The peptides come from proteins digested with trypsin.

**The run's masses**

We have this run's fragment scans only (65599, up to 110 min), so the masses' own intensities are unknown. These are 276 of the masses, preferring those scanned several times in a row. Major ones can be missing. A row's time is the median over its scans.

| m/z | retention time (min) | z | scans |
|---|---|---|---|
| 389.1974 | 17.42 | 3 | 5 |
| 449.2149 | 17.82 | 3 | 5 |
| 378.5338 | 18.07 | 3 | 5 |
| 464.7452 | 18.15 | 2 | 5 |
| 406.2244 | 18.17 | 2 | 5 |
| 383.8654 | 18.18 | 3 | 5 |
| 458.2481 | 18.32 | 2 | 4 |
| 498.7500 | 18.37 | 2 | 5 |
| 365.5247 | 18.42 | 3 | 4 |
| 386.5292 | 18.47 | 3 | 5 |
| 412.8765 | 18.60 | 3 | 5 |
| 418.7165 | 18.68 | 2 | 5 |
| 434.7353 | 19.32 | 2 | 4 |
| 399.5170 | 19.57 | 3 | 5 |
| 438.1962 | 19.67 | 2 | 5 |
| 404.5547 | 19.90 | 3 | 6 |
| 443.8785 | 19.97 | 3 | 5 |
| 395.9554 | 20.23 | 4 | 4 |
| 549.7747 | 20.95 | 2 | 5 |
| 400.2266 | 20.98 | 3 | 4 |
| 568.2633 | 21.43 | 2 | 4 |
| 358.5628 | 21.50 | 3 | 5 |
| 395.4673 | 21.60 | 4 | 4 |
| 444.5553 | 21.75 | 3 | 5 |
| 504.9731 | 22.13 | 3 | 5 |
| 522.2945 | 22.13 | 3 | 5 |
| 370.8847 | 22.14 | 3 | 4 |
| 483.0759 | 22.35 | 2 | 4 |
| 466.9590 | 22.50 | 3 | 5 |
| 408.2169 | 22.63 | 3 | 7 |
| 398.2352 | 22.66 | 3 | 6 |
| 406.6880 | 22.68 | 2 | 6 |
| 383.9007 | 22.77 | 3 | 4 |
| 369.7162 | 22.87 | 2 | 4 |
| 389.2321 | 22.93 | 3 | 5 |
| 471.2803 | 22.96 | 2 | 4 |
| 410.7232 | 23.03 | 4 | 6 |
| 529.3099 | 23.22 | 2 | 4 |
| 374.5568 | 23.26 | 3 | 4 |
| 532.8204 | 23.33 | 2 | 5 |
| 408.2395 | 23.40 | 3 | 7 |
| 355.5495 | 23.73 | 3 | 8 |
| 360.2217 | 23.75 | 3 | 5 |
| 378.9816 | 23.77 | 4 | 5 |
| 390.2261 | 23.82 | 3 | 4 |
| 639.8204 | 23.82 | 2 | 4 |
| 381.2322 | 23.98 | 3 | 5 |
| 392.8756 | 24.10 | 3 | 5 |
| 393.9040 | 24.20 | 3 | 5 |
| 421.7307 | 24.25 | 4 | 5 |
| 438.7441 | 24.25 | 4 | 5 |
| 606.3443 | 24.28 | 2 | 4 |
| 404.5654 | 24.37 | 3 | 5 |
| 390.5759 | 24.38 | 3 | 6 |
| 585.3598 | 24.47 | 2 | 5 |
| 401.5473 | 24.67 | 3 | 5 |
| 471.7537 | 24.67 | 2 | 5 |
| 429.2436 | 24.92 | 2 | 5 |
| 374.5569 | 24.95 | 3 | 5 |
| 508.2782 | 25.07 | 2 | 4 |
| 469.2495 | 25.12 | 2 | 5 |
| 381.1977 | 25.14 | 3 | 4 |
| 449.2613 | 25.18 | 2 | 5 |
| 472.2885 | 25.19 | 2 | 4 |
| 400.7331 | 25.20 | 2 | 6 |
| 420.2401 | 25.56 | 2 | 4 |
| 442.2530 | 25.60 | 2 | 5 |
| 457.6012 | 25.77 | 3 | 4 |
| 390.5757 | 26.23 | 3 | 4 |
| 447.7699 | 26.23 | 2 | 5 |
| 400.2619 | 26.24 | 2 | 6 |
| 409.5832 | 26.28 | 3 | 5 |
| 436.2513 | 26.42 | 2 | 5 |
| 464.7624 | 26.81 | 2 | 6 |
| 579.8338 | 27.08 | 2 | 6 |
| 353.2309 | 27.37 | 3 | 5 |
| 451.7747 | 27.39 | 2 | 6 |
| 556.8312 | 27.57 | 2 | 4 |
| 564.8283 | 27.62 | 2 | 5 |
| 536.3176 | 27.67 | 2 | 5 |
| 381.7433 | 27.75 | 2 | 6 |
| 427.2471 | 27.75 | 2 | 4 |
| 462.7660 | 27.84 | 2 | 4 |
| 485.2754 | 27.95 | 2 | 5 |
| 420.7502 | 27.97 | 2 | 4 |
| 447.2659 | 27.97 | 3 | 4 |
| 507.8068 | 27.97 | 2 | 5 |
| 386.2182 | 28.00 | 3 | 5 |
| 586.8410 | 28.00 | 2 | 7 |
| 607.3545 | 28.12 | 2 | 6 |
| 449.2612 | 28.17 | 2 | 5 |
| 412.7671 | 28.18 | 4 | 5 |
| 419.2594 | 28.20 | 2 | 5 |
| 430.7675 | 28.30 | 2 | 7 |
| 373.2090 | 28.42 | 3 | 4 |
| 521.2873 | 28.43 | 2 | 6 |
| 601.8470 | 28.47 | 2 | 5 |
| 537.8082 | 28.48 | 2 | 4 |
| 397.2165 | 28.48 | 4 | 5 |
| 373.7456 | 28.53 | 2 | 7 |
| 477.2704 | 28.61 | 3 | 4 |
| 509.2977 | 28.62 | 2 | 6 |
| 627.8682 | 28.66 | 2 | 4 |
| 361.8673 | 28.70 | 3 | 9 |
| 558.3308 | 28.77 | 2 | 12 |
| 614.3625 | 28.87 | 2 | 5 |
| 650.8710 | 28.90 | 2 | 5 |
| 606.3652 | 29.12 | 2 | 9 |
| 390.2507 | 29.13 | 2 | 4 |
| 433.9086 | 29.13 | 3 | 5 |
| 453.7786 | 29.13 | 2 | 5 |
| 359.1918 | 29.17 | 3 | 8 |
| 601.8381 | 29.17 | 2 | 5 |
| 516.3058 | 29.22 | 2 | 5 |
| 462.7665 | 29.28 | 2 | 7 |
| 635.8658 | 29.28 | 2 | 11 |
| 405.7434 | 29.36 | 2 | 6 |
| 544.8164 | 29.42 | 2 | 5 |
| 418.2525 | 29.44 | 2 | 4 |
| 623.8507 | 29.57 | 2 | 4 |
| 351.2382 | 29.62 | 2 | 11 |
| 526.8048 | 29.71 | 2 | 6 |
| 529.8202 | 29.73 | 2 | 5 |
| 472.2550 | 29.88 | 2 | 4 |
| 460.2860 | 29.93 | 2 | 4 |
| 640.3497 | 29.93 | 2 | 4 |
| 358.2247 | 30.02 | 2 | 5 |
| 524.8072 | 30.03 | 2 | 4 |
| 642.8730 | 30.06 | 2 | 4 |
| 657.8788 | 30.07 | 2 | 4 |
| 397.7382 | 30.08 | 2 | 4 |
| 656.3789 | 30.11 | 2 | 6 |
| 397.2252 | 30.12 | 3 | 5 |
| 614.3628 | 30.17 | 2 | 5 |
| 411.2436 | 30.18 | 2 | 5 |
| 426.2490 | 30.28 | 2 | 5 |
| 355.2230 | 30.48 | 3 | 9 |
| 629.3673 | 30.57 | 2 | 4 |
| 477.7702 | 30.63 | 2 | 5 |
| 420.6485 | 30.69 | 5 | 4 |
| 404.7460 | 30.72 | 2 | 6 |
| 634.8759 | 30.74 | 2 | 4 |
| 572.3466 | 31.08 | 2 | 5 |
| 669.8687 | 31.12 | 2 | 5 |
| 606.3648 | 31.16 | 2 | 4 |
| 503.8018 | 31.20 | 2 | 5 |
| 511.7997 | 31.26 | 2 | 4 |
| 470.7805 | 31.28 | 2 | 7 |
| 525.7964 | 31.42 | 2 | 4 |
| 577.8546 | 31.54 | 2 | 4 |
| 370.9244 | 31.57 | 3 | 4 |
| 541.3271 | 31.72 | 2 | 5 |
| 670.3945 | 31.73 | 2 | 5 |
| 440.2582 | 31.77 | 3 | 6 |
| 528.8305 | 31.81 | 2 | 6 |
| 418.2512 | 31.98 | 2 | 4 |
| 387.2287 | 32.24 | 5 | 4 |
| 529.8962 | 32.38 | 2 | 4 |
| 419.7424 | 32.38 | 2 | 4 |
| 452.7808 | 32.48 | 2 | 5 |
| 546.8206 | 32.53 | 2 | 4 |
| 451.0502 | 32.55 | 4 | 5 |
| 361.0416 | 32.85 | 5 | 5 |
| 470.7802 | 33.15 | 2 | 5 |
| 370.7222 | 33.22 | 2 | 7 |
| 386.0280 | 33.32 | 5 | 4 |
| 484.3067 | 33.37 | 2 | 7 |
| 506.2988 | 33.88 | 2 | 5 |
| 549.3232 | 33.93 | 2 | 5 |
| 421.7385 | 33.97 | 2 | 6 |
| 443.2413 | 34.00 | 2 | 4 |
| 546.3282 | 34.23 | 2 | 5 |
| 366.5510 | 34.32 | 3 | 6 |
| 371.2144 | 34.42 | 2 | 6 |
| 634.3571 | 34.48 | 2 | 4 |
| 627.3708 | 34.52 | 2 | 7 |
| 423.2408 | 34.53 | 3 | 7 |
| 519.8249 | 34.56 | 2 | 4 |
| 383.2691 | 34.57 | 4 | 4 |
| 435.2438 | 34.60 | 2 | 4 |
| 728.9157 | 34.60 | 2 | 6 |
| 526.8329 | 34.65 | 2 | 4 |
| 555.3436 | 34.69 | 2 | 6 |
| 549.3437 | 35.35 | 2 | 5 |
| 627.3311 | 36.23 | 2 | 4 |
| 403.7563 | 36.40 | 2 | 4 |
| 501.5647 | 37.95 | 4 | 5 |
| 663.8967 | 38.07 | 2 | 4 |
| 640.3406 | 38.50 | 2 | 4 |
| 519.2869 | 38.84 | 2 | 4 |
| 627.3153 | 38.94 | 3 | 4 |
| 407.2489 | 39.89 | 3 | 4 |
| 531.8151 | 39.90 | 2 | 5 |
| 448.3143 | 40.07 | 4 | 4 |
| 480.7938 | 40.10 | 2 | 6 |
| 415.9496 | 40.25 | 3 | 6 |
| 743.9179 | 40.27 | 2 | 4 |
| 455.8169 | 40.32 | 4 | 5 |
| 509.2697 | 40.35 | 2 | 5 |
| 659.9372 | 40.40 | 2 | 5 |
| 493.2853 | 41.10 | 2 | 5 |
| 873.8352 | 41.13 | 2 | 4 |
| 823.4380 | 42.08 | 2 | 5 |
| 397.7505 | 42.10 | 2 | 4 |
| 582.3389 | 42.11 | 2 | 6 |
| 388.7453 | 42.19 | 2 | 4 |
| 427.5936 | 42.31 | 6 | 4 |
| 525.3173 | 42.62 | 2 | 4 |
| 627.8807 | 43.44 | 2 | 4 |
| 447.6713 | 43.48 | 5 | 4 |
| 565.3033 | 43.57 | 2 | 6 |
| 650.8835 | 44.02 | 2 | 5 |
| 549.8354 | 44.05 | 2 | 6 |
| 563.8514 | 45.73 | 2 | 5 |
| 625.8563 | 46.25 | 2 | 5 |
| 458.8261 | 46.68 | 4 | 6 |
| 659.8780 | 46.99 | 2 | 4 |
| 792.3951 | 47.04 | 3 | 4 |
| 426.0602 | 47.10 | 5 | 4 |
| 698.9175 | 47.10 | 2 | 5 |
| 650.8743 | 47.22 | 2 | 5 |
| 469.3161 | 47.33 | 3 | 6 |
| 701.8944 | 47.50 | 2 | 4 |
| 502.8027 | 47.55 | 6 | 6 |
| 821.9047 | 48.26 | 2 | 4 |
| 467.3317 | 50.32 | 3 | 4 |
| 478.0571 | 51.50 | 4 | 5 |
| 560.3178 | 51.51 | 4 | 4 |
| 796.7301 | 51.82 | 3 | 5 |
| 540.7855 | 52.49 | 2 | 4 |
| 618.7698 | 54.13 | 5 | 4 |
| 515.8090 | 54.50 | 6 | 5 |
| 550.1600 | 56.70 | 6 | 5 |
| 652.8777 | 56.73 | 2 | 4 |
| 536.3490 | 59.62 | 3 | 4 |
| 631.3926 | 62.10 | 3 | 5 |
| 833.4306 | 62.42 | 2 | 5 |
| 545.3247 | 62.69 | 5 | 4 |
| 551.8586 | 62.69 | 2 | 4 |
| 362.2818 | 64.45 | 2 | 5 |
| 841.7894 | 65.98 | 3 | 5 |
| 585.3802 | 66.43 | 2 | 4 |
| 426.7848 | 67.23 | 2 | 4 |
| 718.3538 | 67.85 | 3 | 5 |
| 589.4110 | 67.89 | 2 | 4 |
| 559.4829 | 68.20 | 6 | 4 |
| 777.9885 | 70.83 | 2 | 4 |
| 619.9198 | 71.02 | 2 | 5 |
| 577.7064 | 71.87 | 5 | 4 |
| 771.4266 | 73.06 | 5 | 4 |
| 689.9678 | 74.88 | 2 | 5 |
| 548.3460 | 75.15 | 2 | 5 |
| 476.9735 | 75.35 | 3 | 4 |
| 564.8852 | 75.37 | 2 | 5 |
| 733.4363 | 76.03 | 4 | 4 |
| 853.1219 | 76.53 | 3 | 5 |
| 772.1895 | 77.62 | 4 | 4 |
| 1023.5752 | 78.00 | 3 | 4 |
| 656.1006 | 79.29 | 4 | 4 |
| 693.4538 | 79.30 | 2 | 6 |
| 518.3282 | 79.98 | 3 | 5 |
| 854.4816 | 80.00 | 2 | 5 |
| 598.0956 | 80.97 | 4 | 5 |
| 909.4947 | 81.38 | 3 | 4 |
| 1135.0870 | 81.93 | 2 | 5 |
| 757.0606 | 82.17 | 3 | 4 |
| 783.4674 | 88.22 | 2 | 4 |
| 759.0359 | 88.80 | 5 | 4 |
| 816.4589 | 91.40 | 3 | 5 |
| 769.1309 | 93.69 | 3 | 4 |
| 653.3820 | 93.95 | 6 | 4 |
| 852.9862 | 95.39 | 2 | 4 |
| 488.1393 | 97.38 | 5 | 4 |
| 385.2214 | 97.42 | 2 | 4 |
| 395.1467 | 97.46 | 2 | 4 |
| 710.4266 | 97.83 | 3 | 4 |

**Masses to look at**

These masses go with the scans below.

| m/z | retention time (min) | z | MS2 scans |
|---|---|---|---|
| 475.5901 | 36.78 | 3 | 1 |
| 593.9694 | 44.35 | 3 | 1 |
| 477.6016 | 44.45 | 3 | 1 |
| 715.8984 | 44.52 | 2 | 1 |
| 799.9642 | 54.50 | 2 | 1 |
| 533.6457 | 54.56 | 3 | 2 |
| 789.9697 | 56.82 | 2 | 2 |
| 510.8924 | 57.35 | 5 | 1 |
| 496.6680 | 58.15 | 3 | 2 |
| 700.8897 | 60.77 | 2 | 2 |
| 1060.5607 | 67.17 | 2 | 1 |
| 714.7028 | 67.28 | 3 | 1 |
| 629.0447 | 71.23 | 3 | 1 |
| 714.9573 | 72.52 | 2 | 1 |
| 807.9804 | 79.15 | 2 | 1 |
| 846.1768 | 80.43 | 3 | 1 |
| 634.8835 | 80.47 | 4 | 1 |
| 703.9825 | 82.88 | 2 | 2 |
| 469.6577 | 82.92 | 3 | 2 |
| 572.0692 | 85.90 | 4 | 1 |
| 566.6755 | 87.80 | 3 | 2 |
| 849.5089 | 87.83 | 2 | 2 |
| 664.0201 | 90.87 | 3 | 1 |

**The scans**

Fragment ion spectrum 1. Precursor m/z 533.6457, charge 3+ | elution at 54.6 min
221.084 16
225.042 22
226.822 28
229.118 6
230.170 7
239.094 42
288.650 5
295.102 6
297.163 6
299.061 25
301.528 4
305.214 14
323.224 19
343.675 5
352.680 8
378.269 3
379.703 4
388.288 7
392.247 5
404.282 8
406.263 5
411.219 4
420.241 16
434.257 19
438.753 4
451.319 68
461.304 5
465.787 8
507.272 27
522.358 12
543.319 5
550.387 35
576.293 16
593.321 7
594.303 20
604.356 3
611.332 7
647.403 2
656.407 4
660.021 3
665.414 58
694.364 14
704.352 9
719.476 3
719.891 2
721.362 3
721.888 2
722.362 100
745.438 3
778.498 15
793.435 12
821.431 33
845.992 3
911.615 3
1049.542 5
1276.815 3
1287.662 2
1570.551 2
ID: [TMTpro]-SN[Deamidated]SQVIDVK[TMTpro], 98%
Matched peaks: 229.118: int(ID), 305.214: intact tag, 392.247: b1, 451.319: y1, 507.272: b2, 550.387: y2, 576.293: b3-H2O, 594.303: b3, 647.403: y3-H2O, 665.414: y3, 694.364: a4, 704.352: b4-H2O, 722.362: b4, 778.498: y4, 793.435: a5, 821.431: b5, 1049.542: b7

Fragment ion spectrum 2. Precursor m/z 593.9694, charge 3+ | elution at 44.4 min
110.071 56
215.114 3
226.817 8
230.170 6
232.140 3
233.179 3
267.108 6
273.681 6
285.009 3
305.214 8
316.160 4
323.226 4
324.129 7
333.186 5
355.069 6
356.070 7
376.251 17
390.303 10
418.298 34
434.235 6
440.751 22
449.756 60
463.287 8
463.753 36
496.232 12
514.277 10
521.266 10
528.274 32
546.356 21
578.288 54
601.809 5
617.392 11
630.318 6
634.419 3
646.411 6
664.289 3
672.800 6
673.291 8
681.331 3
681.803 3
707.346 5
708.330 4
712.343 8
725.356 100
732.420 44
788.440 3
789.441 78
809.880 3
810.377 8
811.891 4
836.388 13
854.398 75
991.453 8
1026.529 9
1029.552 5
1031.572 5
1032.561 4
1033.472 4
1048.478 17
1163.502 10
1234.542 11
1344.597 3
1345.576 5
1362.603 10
ID: [TMTpro]-IQADGHEFGSTTGR, 99%
Matched peaks: 110.071: Imm-H, 215.114: y2-NH3, 232.140: y2, 267.108: int(HE), 305.214: intact tag, 316.160: y3-NH3, 324.129: int(GHE), 333.186: y3, 390.303: a1, 418.298: b1, 434.235: y4, 463.753: b6^2, 496.232: y9^2, 521.266: y5, 528.274: b7^2, 546.356: b2, 578.288: y6, 601.809: b8^2, 617.392: b3, 630.318: b9^2, 672.800: y13-H2O^2, 673.291: y13-NH3^2, 681.803: y13^2, 707.346: y7-H2O, 708.330: y7-NH3, 725.356: y7, 732.420: b4, 789.441: b5, 836.388: y8-H2O, 854.398: y8, 991.453: y9, 1048.478: y10, 1163.502: y11, 1234.542: y12, 1344.597: y13-H2O, 1345.576: y13-NH3, 1362.603: y13

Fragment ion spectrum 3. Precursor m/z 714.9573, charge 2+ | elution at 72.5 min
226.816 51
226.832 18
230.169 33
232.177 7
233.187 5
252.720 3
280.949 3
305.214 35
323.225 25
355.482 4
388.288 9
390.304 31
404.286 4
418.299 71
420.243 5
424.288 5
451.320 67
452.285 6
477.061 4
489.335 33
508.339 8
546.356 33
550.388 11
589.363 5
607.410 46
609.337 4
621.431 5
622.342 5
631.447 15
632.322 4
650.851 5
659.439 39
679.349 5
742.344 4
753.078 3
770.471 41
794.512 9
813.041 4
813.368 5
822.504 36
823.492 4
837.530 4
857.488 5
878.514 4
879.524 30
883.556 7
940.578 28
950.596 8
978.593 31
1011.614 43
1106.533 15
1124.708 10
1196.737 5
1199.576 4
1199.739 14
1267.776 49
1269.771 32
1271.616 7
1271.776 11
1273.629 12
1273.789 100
ID: [TMTpro]-LAGLYGVK[TMTpro], 99%
Matched peaks: 305.214: intact tag, 390.304: a1, 418.299: b1, 451.320: y1, 489.335: b2, 546.356: b3, 550.388: y2, 607.410: y3, 631.447: a4, 659.439: b4, 770.471: y4, 794.512: a5, 822.504: b5, 879.524: b6, 883.556: y5, 940.578: y6, 950.596: a7, 978.593: b7, 1011.614: y7

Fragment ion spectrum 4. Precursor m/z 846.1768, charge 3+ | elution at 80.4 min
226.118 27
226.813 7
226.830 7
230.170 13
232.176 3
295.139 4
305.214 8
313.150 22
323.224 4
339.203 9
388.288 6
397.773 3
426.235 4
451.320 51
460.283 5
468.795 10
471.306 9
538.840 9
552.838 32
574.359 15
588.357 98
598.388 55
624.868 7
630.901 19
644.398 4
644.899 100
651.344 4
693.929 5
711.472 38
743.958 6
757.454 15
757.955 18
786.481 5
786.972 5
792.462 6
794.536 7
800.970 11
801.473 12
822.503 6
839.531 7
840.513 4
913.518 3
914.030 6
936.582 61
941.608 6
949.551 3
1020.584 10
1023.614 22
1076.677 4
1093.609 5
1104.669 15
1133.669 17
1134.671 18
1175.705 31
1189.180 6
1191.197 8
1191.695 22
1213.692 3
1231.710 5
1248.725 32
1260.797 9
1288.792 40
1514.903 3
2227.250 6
ID: [TMTpro]-GK[TMTpro]FYALPQSPQLFK[TMTpro], 99%
Matched peaks: 226.118: int(PQ), 295.139: int(PQS-H2O), 305.214: intact tag, 313.150: int(PQS), 339.203: int(LPQ), 397.773: b2^2, 426.235: int(LPQS), 451.320: y1, 460.283: y5-NH3^2, 468.795: y5^2, 471.306: b3^2, 552.838: b4^2, 588.357: b5^2, 598.388: y2, 624.868: y8^2, 644.899: b6^2, 651.344: int(PQSPQL), 711.472: y3, 757.454: b8^2, 757.955: b8^2 isotope, 792.462: b9-NH3^2, 794.536: b2, 800.970: b9^2, 801.473: b9^2 isotope, 822.503: y4-NH3, 839.531: y4, 913.518: b11^2, 936.582: y5, 941.608: b3, 1023.614: y6, 1076.677: a4, 1104.669: b4, 1133.669: y7-H2O, 1134.671: y7-H2O isotope, 1175.705: b5, 1231.710: y8-NH3, 1248.725: y8, 1260.797: a6, 1288.792: b6

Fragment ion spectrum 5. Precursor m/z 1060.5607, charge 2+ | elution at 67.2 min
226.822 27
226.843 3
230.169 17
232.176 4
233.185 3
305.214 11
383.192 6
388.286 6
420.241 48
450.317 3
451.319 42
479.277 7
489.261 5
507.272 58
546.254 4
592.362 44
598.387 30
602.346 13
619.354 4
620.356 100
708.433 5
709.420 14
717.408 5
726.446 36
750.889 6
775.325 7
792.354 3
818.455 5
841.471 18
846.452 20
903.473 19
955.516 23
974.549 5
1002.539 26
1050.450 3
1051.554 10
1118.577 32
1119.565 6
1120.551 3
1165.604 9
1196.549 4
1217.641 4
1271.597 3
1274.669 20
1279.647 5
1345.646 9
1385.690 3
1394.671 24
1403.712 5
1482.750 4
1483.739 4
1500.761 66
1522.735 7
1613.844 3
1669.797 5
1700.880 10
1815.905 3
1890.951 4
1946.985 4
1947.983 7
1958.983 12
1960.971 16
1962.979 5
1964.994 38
ID: [TMTpro]-DSLPEGVYNDQFK[TMTpro], 99%
Matched peaks: 305.214: intact tag, 383.192: int(PEGV), 420.241: b1, 451.319: y1, 479.277: a2, 489.261: b2-H2O, 507.272: b2, 546.254: int(PEGVY), 592.362: a3, 598.387: y2, 602.346: b3-H2O, 620.356: b3, 708.433: y3-H2O, 709.420: y3-NH3, 717.408: b4, 726.446: y3, 750.889: y10^2, 818.455: a5, 841.471: y4, 846.452: b5, 903.473: b6, 955.516: y5, 974.549: a7, 1002.539: b7, 1051.554: p-H2O^2, 1118.577: y6, 1165.604: b8, 1217.641: y7, 1274.669: y8, 1279.647: b9, 1385.690: y9-H2O, 1394.671: b10, 1403.712: y9, 1482.750: y10-H2O, 1483.739: y10-NH3, 1500.761: y10, 1522.735: b11, 1613.844: y11, 1669.797: b12, 1700.880: y12

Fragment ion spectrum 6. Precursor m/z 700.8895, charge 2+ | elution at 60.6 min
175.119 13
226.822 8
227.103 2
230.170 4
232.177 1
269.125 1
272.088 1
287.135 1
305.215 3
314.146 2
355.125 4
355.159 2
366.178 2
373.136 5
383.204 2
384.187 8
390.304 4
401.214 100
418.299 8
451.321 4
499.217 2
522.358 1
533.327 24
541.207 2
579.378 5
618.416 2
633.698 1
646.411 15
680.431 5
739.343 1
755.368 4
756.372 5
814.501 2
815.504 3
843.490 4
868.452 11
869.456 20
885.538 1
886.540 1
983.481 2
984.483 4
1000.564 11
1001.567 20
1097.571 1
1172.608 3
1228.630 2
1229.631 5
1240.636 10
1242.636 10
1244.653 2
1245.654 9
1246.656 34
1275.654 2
ID: [TMTpro]-IDLPAADPER, 99%
Matched peaks: 175.119: y1, 227.103: int(PE), 287.135: y2-NH3, 305.215: intact tag, 355.159: int(PAAD), 383.204: y3-H2O, 384.187: y3-NH3, 390.304: a1, 401.214: y3, 418.299: b1, 499.217: y4-NH3, 533.327: b2, 618.416: a3, 646.411: b3, 755.368: y7, 814.501: b5, 868.452: y8, 885.538: b6, 983.481: y9, 1000.564: b7

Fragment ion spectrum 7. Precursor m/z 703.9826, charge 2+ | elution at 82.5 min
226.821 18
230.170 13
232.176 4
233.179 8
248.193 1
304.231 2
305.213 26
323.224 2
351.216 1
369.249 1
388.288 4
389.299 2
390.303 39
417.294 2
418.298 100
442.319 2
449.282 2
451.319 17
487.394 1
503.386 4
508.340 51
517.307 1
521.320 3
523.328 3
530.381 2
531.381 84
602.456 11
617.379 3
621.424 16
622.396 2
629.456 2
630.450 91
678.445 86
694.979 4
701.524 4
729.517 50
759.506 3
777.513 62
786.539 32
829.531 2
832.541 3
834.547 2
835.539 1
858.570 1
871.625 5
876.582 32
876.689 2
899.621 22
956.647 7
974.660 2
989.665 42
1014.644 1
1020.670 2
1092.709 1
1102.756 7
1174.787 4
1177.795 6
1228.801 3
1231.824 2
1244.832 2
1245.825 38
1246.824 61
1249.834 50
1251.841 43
ID: [TMTpro]-ILVVGLGK[TMTpro], 99%
Matched peaks: 305.213: intact tag, 369.249: int(LVVG), 390.303: a1, 418.298: b1, 451.319: y1, 503.386: a2, 508.340: y2, 531.381: b2, 602.456: a3, 621.424: y3, 630.450: b3, 678.445: y4, 694.979: p-H2O^2, 701.524: a4, 729.517: b4, 777.513: y5, 786.539: b5, 871.625: a6, 876.582: y6, 899.621: b6, 956.647: b7, 989.665: y7

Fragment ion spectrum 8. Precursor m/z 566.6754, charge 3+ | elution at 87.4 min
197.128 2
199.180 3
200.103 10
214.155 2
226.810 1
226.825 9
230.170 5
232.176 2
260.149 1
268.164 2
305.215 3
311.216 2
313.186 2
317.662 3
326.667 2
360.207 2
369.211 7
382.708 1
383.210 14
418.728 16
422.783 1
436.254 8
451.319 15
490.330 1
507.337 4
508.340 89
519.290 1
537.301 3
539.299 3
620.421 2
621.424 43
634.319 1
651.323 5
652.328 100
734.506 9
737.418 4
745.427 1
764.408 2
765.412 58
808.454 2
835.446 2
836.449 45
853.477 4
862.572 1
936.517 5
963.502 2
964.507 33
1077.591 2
ID: [TMTpro]-MTDIAQLLGK[TMTpro], 99%
Matched peaks: 200.103: int(AQ), 305.215: intact tag, 311.216: y3^2, 313.186: int(IAQ), 436.254: b1, 451.319: y1, 490.330: y2-H2O, 508.340: y2, 519.290: b2-H2O, 537.301: b2, 621.424: y3, 634.319: b3-H2O, 652.328: b3, 734.506: y4, 737.418: a4, 765.412: b4, 808.454: a5, 836.449: b5, 862.572: y5, 936.517: a6, 964.507: b6, 1077.591: b7

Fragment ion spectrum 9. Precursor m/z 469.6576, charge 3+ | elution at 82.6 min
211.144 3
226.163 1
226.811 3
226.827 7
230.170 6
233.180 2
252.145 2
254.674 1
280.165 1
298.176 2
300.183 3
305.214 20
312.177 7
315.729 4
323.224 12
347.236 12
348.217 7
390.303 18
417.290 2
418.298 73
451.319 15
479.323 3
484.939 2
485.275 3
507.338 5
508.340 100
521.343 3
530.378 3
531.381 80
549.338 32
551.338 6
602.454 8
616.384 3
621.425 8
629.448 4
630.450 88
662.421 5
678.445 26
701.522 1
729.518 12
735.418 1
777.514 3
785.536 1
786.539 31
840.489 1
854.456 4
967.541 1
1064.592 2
Same neutral mass as scan 7, in a different charge state and at about the same time. Recurring here: scan 7's b3, b4, b5, y1, y2, y3, y4 and y5.
ID: [TMTpro]-ILVVGLGK[TMTpro], 99%
Matched peaks: 226.163: y1^2, 254.674: y2^2, 305.214: intact tag, 390.303: a1, 418.298: b1, 451.319: y1, 508.340: y2, 531.381: b2, 602.454: a3, 621.425: y3, 630.450: b3, 678.445: y4, 701.522: a4, 729.518: b4, 777.514: y5, 786.539: b5

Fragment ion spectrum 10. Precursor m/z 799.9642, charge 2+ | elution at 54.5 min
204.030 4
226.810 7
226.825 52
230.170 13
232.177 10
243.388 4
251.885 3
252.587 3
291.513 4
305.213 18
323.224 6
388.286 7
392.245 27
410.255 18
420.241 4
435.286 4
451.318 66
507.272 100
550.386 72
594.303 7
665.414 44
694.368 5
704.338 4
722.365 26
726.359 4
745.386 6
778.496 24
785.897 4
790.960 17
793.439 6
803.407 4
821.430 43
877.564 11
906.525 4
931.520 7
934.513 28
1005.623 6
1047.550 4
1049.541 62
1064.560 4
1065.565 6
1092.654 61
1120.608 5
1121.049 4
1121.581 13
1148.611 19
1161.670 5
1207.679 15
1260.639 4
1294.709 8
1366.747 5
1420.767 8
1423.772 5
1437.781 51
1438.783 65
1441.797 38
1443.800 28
Same neutral mass as scan 1, at another charge and at about the same time. Shared peaks include scan 1's b3, b4, b5, b7, y1, y2, y3 and y4.
ID: [TMTpro]-SN[Deamidated]SQVIDVK[TMTpro], 99%
Matched peaks: 305.213: intact tag, 392.245: b1, 451.318: y1, 507.272: b2, 550.386: y2, 594.303: b3, 665.414: y3, 694.368: a4, 722.365: b4, 778.496: y4, 790.960: p-H2O^2, 793.439: a5, 821.430: b5, 877.564: y5, 934.513: b6, 1005.623: y6, 1049.541: b7, 1092.654: y7, 1120.608: a8, 1148.611: b8, 1207.679: y8

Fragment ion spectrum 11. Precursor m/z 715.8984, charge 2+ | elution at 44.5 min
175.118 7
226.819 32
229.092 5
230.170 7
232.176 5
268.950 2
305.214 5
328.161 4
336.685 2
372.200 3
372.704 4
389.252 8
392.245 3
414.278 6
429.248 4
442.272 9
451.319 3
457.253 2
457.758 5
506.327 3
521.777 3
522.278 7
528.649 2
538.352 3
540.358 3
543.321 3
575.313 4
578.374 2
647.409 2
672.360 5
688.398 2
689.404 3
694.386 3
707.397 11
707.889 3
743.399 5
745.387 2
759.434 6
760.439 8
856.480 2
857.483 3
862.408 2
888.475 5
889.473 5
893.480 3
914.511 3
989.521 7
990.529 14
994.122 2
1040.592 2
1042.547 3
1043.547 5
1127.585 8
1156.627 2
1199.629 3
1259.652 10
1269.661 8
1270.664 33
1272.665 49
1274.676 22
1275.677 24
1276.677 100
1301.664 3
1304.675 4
ID: [TMTpro]-HTEALGELTR, 99%
Matched peaks: 175.118: y1, 305.214: intact tag, 389.252: y3, 414.278: a1, 442.272: b1, 457.253: b6^2, 521.777: b7^2, 543.321: b2, 575.313: y5, 672.360: b3, 688.398: y6, 743.399: b4, 759.434: y7, 856.480: b5, 888.475: y8, 889.473: y8 isotope, 989.521: y9, 1042.547: b7

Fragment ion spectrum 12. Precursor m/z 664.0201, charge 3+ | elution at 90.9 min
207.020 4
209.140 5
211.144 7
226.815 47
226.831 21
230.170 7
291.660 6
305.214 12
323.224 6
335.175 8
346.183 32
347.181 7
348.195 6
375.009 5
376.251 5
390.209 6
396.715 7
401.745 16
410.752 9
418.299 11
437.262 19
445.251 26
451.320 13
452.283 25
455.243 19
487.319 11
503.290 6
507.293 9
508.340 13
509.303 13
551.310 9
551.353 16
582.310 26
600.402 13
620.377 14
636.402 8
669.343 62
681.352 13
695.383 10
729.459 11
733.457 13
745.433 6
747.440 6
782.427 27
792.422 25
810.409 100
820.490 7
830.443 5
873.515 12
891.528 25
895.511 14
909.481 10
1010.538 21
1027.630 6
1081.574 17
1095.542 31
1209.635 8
ID: [TMTpro]-FGWDVADLLSHVGGGR, 99%
Matched peaks: 291.660: y6^2, 305.214: intact tag, 335.175: y7^2, 346.183: y4, 445.251: y5, 452.283: b1, 509.303: b2, 582.310: y6, 669.343: y7, 695.383: b3, 782.427: y8, 810.409: b4, 895.511: y9, 909.481: b5, 1010.538: y10, 1081.574: y11, 1095.542: b7
Probably mixed in: [TMTpro]-AMLGDVAAQVLLLQSR [z=3] - 390.209: y3, 503.290: y4, 507.293: b2, 620.377: b3, 729.459: y6, 792.422: b5, 1027.630: y9

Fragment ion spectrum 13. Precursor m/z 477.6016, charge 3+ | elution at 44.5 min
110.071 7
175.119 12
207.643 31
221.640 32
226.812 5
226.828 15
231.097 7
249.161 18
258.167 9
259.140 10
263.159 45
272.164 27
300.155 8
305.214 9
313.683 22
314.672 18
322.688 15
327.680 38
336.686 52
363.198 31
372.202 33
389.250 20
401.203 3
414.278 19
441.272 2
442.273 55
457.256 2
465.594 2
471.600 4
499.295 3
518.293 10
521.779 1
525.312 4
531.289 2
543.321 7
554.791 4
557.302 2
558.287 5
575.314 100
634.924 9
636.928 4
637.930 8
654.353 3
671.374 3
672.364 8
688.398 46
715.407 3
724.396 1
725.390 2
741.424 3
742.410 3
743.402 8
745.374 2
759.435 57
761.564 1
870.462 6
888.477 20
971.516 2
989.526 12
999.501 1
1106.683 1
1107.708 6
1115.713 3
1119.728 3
The same neutral mass as scan 11, in a different charge state and at about the same time. Shared peaks include scan 11's b7^2, y1, y3, y5, y6, y7, y8 and y9.
ID: [TMTpro]-HTEALGELTR, 99%
Matched peaks: 110.071: Imm-H, 175.119: y1, 221.640: b1^2, 231.097: int(TE), 259.140: y2-NH3, 263.159: b2-H2O^2, 272.164: b2^2, 300.155: int(LGE), 305.214: intact tag, 327.680: b3-H2O^2, 336.686: b3^2, 363.198: b4-H2O^2, 372.202: b4^2, 389.250: y3, 401.203: int(GELT), 414.278: a1, 442.273: b1, 457.256: b6^2, 471.600: p-H2O^3, 518.293: y4, 521.779: b7^2, 525.312: b2-H2O, 543.321: b2, 557.302: y5-H2O, 558.287: y5-NH3, 575.314: y5, 654.353: b3-H2O, 671.374: y6-NH3, 672.364: b3, 688.398: y6, 715.407: a4, 725.390: b4-H2O, 741.424: y7-H2O, 742.410: y7-NH3, 743.402: b4, 759.435: y7, 870.462: y8-H2O, 888.477: y8, 971.516: y9-H2O, 989.526: y9

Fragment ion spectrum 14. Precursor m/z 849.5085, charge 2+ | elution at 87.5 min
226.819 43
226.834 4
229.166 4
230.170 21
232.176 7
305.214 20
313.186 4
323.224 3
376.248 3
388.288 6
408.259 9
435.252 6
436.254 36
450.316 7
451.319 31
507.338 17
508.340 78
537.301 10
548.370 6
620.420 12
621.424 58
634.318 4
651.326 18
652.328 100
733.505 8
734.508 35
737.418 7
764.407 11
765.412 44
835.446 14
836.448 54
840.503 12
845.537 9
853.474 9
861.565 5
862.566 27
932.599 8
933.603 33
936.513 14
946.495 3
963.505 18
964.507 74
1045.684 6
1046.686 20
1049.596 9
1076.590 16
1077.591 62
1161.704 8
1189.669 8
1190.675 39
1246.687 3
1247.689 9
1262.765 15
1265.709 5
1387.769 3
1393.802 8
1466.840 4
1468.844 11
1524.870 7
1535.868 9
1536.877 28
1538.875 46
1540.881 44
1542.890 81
The same neutral mass as scan 8, at another charge and at about the same time. Recurring here: scan 8's b5, b6, b7, y1, y2, y3, y4 and y5.
ID: [TMTpro]-MTDIAQLLGK[TMTpro], 99%
Matched peaks: 305.214: intact tag, 313.186: int(IAQ), 408.259: a1, 436.254: b1, 451.319: y1, 508.340: y2, 537.301: b2, 621.424: y3, 634.318: b3-H2O, 652.328: b3, 734.508: y4, 737.418: a4, 765.412: b4, 836.448: b5, 840.503: p-H2O^2, 845.537: y5-NH3, 862.566: y5, 933.603: y6, 936.513: a6, 946.495: b6-H2O, 964.507: b6, 1046.686: y7, 1049.596: a7, 1077.591: b7, 1161.704: y8, 1190.675: b8, 1247.689: b9, 1262.765: y9

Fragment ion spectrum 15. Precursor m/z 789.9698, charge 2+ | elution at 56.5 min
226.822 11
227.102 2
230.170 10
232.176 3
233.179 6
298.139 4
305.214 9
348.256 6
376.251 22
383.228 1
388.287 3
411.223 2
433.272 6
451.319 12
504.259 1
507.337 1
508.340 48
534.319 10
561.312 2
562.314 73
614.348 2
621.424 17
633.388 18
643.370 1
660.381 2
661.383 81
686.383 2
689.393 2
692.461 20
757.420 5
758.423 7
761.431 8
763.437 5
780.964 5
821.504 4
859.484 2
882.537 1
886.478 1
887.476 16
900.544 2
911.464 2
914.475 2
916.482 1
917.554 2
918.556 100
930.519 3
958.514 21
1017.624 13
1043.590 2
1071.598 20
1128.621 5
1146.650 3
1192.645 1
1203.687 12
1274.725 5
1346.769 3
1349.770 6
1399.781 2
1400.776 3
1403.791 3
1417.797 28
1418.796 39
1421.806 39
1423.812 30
ID: [TMTpro]-AGEVPEAIGK[TMTpro], 99%
Matched peaks: 227.102: int(PE), 298.139: int(PEA), 305.214: intact tag, 348.256: a1, 376.251: b1, 411.223: int(PEAI), 433.272: b2, 451.319: y1, 508.340: y2, 534.319: a3, 562.314: b3, 621.424: y3, 633.388: a4, 643.370: b4-H2O, 661.383: b4, 692.461: y4, 780.964: p-H2O^2, 821.504: y5, 859.484: a6, 887.476: b6, 900.544: y6-H2O, 918.556: y6, 930.519: a7, 958.514: b7, 1017.624: y7, 1071.598: b8, 1128.621: b9, 1203.687: y9

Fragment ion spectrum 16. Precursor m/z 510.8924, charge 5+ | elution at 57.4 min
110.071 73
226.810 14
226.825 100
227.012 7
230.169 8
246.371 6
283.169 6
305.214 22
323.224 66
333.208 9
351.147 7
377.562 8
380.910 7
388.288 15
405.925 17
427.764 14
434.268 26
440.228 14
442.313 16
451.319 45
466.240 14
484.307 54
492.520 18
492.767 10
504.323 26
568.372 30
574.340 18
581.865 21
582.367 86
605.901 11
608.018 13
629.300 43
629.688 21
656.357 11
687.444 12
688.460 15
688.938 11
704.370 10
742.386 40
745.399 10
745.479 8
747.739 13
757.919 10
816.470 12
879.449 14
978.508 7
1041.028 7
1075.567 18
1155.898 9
ID: not identified

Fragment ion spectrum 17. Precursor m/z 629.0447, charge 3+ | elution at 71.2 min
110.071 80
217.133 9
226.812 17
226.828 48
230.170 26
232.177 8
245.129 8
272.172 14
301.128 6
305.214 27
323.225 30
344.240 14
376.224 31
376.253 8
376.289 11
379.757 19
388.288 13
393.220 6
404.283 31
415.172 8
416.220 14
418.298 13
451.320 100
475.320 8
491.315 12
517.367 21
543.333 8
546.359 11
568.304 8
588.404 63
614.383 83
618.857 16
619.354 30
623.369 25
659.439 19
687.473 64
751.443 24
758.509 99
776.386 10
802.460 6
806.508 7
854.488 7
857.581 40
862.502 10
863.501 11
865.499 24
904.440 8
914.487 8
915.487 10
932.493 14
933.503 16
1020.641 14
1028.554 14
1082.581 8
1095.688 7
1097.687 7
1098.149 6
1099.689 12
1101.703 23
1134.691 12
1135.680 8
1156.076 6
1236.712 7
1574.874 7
ID: [TMTpro]-VLAVAVYNHYK[TMTpro], 99%
Matched peaks: 110.071: Imm-H, 301.128: int(HY), 305.214: intact tag, 376.224: y3^2, 376.289: a1, 404.283: b1, 415.172: int(YNH), 451.320: y1, 517.367: b2, 588.404: b3, 614.383: y2, 623.369: p-NH3^3, 687.473: b4, 751.443: y3, 758.509: b5, 857.581: b6, 1020.641: b7, 1028.554: y5, 1134.691: b8

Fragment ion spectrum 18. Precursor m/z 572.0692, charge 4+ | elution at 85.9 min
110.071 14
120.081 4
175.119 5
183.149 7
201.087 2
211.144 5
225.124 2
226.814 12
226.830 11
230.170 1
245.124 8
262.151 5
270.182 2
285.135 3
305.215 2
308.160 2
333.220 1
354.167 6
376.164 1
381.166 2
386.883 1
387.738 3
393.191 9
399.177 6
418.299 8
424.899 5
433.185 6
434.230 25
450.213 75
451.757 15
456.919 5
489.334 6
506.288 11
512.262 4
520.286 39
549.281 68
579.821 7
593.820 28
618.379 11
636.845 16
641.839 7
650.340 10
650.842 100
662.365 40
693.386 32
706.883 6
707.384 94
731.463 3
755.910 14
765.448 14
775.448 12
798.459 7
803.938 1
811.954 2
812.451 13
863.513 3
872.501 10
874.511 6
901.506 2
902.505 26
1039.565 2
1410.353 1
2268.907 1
ID: [TMTpro]-LAEFHHFNLPLLVGMSR, 99%
Matched peaks: 110.071: Imm-H, 120.081: Imm-F, 175.119: y1, 183.149: int(LP-CO), 201.087: int(AE), 211.144: int(LP), 245.124: y2-NH3, 262.151: y2, 270.182: int(LVG), 285.135: int(FH), 305.215: intact tag, 376.164: y3-NH3, 393.191: y3, 399.177: int(HFN), 418.299: b1, 433.185: y4-NH3, 434.230: b8^3, 450.213: y4, 451.757: b5^2, 489.334: b2, 512.262: int(HFNL), 520.286: b6^2, 549.281: y5, 593.820: b7^2, 618.379: b3, 641.839: b8-H2O^2, 650.842: b8^2, 662.365: y6, 707.384: b9^2, 755.910: b10^2, 765.448: b4, 775.448: y7, 803.938: b11-NH3^2, 812.451: b11^2, 872.501: y8, 874.511: a5, 902.505: b5, 1039.565: b6

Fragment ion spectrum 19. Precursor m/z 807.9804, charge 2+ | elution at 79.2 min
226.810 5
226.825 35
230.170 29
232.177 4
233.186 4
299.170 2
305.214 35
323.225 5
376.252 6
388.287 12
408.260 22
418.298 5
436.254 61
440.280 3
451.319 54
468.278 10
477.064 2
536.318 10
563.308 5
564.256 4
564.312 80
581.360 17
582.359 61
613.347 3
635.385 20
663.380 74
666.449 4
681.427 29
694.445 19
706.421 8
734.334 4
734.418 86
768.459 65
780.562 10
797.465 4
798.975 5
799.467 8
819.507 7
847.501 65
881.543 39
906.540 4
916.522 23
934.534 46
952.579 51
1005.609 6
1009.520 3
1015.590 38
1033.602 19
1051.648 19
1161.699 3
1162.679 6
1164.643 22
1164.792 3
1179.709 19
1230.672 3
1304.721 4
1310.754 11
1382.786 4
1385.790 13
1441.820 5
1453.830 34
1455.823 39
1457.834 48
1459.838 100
ID: [TMTpro]-MQVALSVMK[TMTpro], 99%
Matched peaks: 299.170: int(QVA), 305.214: intact tag, 408.260: a1, 436.254: b1, 451.319: y1, 468.278: y6-NH3^2, 536.318: a2, 564.312: b2, 582.359: y2, 635.385: a3, 663.380: b3, 681.427: y3, 706.421: a4, 734.418: b4, 768.459: y4, 798.975: p-H2O^2, 799.467: p-NH3^2, 819.507: a5, 847.501: b5, 881.543: y5, 906.540: a6, 916.522: b6-H2O, 934.534: b6, 952.579: y6, 1005.609: a7, 1015.590: b7-H2O, 1033.602: b7, 1051.648: y7, 1161.699: y8-H2O, 1162.679: y8-NH3, 1164.643: b8, 1179.709: y8

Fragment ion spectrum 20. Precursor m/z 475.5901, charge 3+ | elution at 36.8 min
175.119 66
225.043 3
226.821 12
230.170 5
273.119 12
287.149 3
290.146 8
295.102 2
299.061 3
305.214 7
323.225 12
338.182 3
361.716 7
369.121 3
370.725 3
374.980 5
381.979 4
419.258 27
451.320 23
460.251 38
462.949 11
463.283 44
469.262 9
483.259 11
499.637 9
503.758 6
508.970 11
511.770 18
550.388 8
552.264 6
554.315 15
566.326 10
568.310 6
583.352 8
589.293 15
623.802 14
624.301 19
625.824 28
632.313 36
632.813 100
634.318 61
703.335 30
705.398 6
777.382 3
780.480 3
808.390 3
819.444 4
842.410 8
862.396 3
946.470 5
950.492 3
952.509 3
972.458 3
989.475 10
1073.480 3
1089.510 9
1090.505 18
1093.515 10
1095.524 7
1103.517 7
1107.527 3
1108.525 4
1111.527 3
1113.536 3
ID: [TMTpro]-NFRNEGIDR, 99%
Matched peaks: 175.119: y1, 273.119: y2-NH3, 287.149: y7^3, 290.146: y2, 305.214: intact tag, 361.716: b3^2, 419.258: b1, 460.251: y4, 483.259: b5^2, 503.758: y8^2, 511.770: b6^2, 566.326: b2, 568.310: b7^2, 589.293: y5, 625.824: b8^2, 703.335: y6, 705.398: b3-NH3, 819.444: b4-NH3, 842.410: y7-NH3, 989.475: y8-NH3

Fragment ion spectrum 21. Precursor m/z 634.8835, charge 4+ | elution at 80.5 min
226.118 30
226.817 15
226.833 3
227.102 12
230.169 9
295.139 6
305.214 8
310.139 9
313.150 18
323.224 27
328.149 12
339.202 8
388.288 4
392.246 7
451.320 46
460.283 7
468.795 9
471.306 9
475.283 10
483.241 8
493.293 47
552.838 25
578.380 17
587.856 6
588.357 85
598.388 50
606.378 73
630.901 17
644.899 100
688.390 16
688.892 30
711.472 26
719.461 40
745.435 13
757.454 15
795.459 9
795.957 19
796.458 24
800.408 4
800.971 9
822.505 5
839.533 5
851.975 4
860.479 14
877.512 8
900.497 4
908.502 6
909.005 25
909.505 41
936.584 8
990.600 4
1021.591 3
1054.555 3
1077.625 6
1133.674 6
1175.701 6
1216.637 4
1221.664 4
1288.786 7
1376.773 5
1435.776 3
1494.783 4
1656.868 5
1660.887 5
Same neutral mass as scan 4, in a different charge state and at about the same time. The peaks in common include that scan's b8^2, b9^2, y1, y2, y3, y4, y5 and y5^2.
ID: [TMTpro]-GK[TMTpro]FYALPQSPQLFK[TMTpro], 99%
Matched peaks: 295.139: int(PQS-H2O), 305.214: intact tag, 313.150: int(PQS), 339.202: int(LPQ), 451.320: y1, 460.283: y5-NH3^2, 468.795: y5^2, 471.306: b3^2, 552.838: b4^2, 588.357: b5^2, 598.388: y2, 644.899: b6^2, 711.472: y3, 757.454: b8^2, 800.971: b9^2, 822.505: y4-NH3, 839.533: y4, 936.584: y5, 1175.701: b5, 1288.786: b6

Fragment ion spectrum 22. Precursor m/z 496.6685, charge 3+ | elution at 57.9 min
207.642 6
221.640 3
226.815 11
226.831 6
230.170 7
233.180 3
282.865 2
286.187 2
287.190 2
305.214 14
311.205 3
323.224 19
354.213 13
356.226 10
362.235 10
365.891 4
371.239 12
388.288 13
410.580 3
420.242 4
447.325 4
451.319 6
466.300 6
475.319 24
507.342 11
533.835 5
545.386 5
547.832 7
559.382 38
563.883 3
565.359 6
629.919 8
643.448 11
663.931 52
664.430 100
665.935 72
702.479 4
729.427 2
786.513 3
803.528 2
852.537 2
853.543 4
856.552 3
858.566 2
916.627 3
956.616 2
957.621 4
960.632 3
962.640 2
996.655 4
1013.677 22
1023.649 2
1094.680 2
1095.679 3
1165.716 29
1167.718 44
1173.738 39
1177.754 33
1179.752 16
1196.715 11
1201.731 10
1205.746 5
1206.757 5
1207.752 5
ID: [TMTpro]-GLPLK[TMTpro]PVR, 98%
Matched peaks: 305.214: intact tag, 354.213: y3-NH3, 362.235: b1, 371.239: y3, 447.325: a2, 475.319: b2, 507.342: y6^2, 559.382: b5^2, 563.883: y7^2, 786.513: y4-NH3, 916.627: y5, 996.655: y6-NH3, 1013.677: y6

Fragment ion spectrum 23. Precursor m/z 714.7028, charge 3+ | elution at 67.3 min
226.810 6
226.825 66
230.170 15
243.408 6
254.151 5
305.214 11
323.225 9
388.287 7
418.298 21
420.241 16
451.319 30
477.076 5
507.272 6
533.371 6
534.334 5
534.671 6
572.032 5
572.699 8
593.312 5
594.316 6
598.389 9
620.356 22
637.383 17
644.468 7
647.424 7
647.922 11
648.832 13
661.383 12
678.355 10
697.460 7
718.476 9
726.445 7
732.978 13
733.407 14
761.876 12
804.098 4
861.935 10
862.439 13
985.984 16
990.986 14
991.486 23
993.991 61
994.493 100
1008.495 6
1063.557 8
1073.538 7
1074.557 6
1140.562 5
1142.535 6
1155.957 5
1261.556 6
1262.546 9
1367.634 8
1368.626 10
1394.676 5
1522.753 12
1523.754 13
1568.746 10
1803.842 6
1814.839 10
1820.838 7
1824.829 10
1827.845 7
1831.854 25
Relative to scan 5, the neutral mass is about 21.98 Da heavier. The peaks in common include that scan's b1, b2, b3, y1, y2 and y3. Shifted by that mass, divided by the ion's charge: scan 5's y6 to 1140.562, y10 to 1522.753, y10^2 to 761.876.
ID: [TMTpro]-DSLPEGVYNDQFK[TMTpro] and a sodium ion in place of a proton (+21.982 Da), position not fixed by the fragments, 90%
Matched peaks: 305.214: intact tag, 420.241: b1, 451.319: y1, 507.272: b2, 598.389: y2, 620.356: b3, 648.832: y8^2, 726.445: y3, 761.876: y10^2, 861.935: y12^2, 862.439: y12^2 isotope, 1140.562: y6, 1522.753: y10, 1523.754: y10 isotope

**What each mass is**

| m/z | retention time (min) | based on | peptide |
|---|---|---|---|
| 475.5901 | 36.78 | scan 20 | [TMTpro]-NFRNEGIDR |
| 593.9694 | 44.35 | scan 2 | [TMTpro]-IQADGHEFGSTTGR |
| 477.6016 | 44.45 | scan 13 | [TMTpro]-HTEALGELTR |
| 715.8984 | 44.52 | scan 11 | [TMTpro]-HTEALGELTR |
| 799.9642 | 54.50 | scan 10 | [TMTpro]-SN[Deamidated]SQVIDVK[TMTpro] |
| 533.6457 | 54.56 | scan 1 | [TMTpro]-SN[Deamidated]SQVIDVK[TMTpro] |
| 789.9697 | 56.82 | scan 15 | [TMTpro]-AGEVPEAIGK[TMTpro] |
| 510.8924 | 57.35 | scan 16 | not assigned |
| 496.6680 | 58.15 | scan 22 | [TMTpro]-GLPLK[TMTpro]PVR |
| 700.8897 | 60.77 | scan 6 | [TMTpro]-IDLPAADPER |
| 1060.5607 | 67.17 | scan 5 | [TMTpro]-DSLPEGVYNDQFK[TMTpro] |
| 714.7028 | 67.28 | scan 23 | [TMTpro]-DSLPEGVYNDQFK[TMTpro] with a sodium ion in place of a proton (+21.982 Da) (unlocalised) |
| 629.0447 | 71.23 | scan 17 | [TMTpro]-VLAVAVYNHYK[TMTpro] |
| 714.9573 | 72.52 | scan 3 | [TMTpro]-LAGLYGVK[TMTpro] |
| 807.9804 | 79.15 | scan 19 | [TMTpro]-MQVALSVMK[TMTpro] |
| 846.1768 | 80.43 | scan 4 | [TMTpro]-GK[TMTpro]FYALPQSPQLFK[TMTpro] |
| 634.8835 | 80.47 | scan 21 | [TMTpro]-GK[TMTpro]FYALPQSPQLFK[TMTpro] |
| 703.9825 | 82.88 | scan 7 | [TMTpro]-ILVVGLGK[TMTpro] |
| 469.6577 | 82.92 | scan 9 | [TMTpro]-ILVVGLGK[TMTpro] |
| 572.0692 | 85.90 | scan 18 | [TMTpro]-LAEFHHFNLPLLVGMSR |
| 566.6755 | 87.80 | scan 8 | [TMTpro]-MTDIAQLLGK[TMTpro] |
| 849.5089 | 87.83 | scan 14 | [TMTpro]-MTDIAQLLGK[TMTpro] |
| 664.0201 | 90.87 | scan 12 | [TMTpro]-FGWDVADLLSHVGGGR |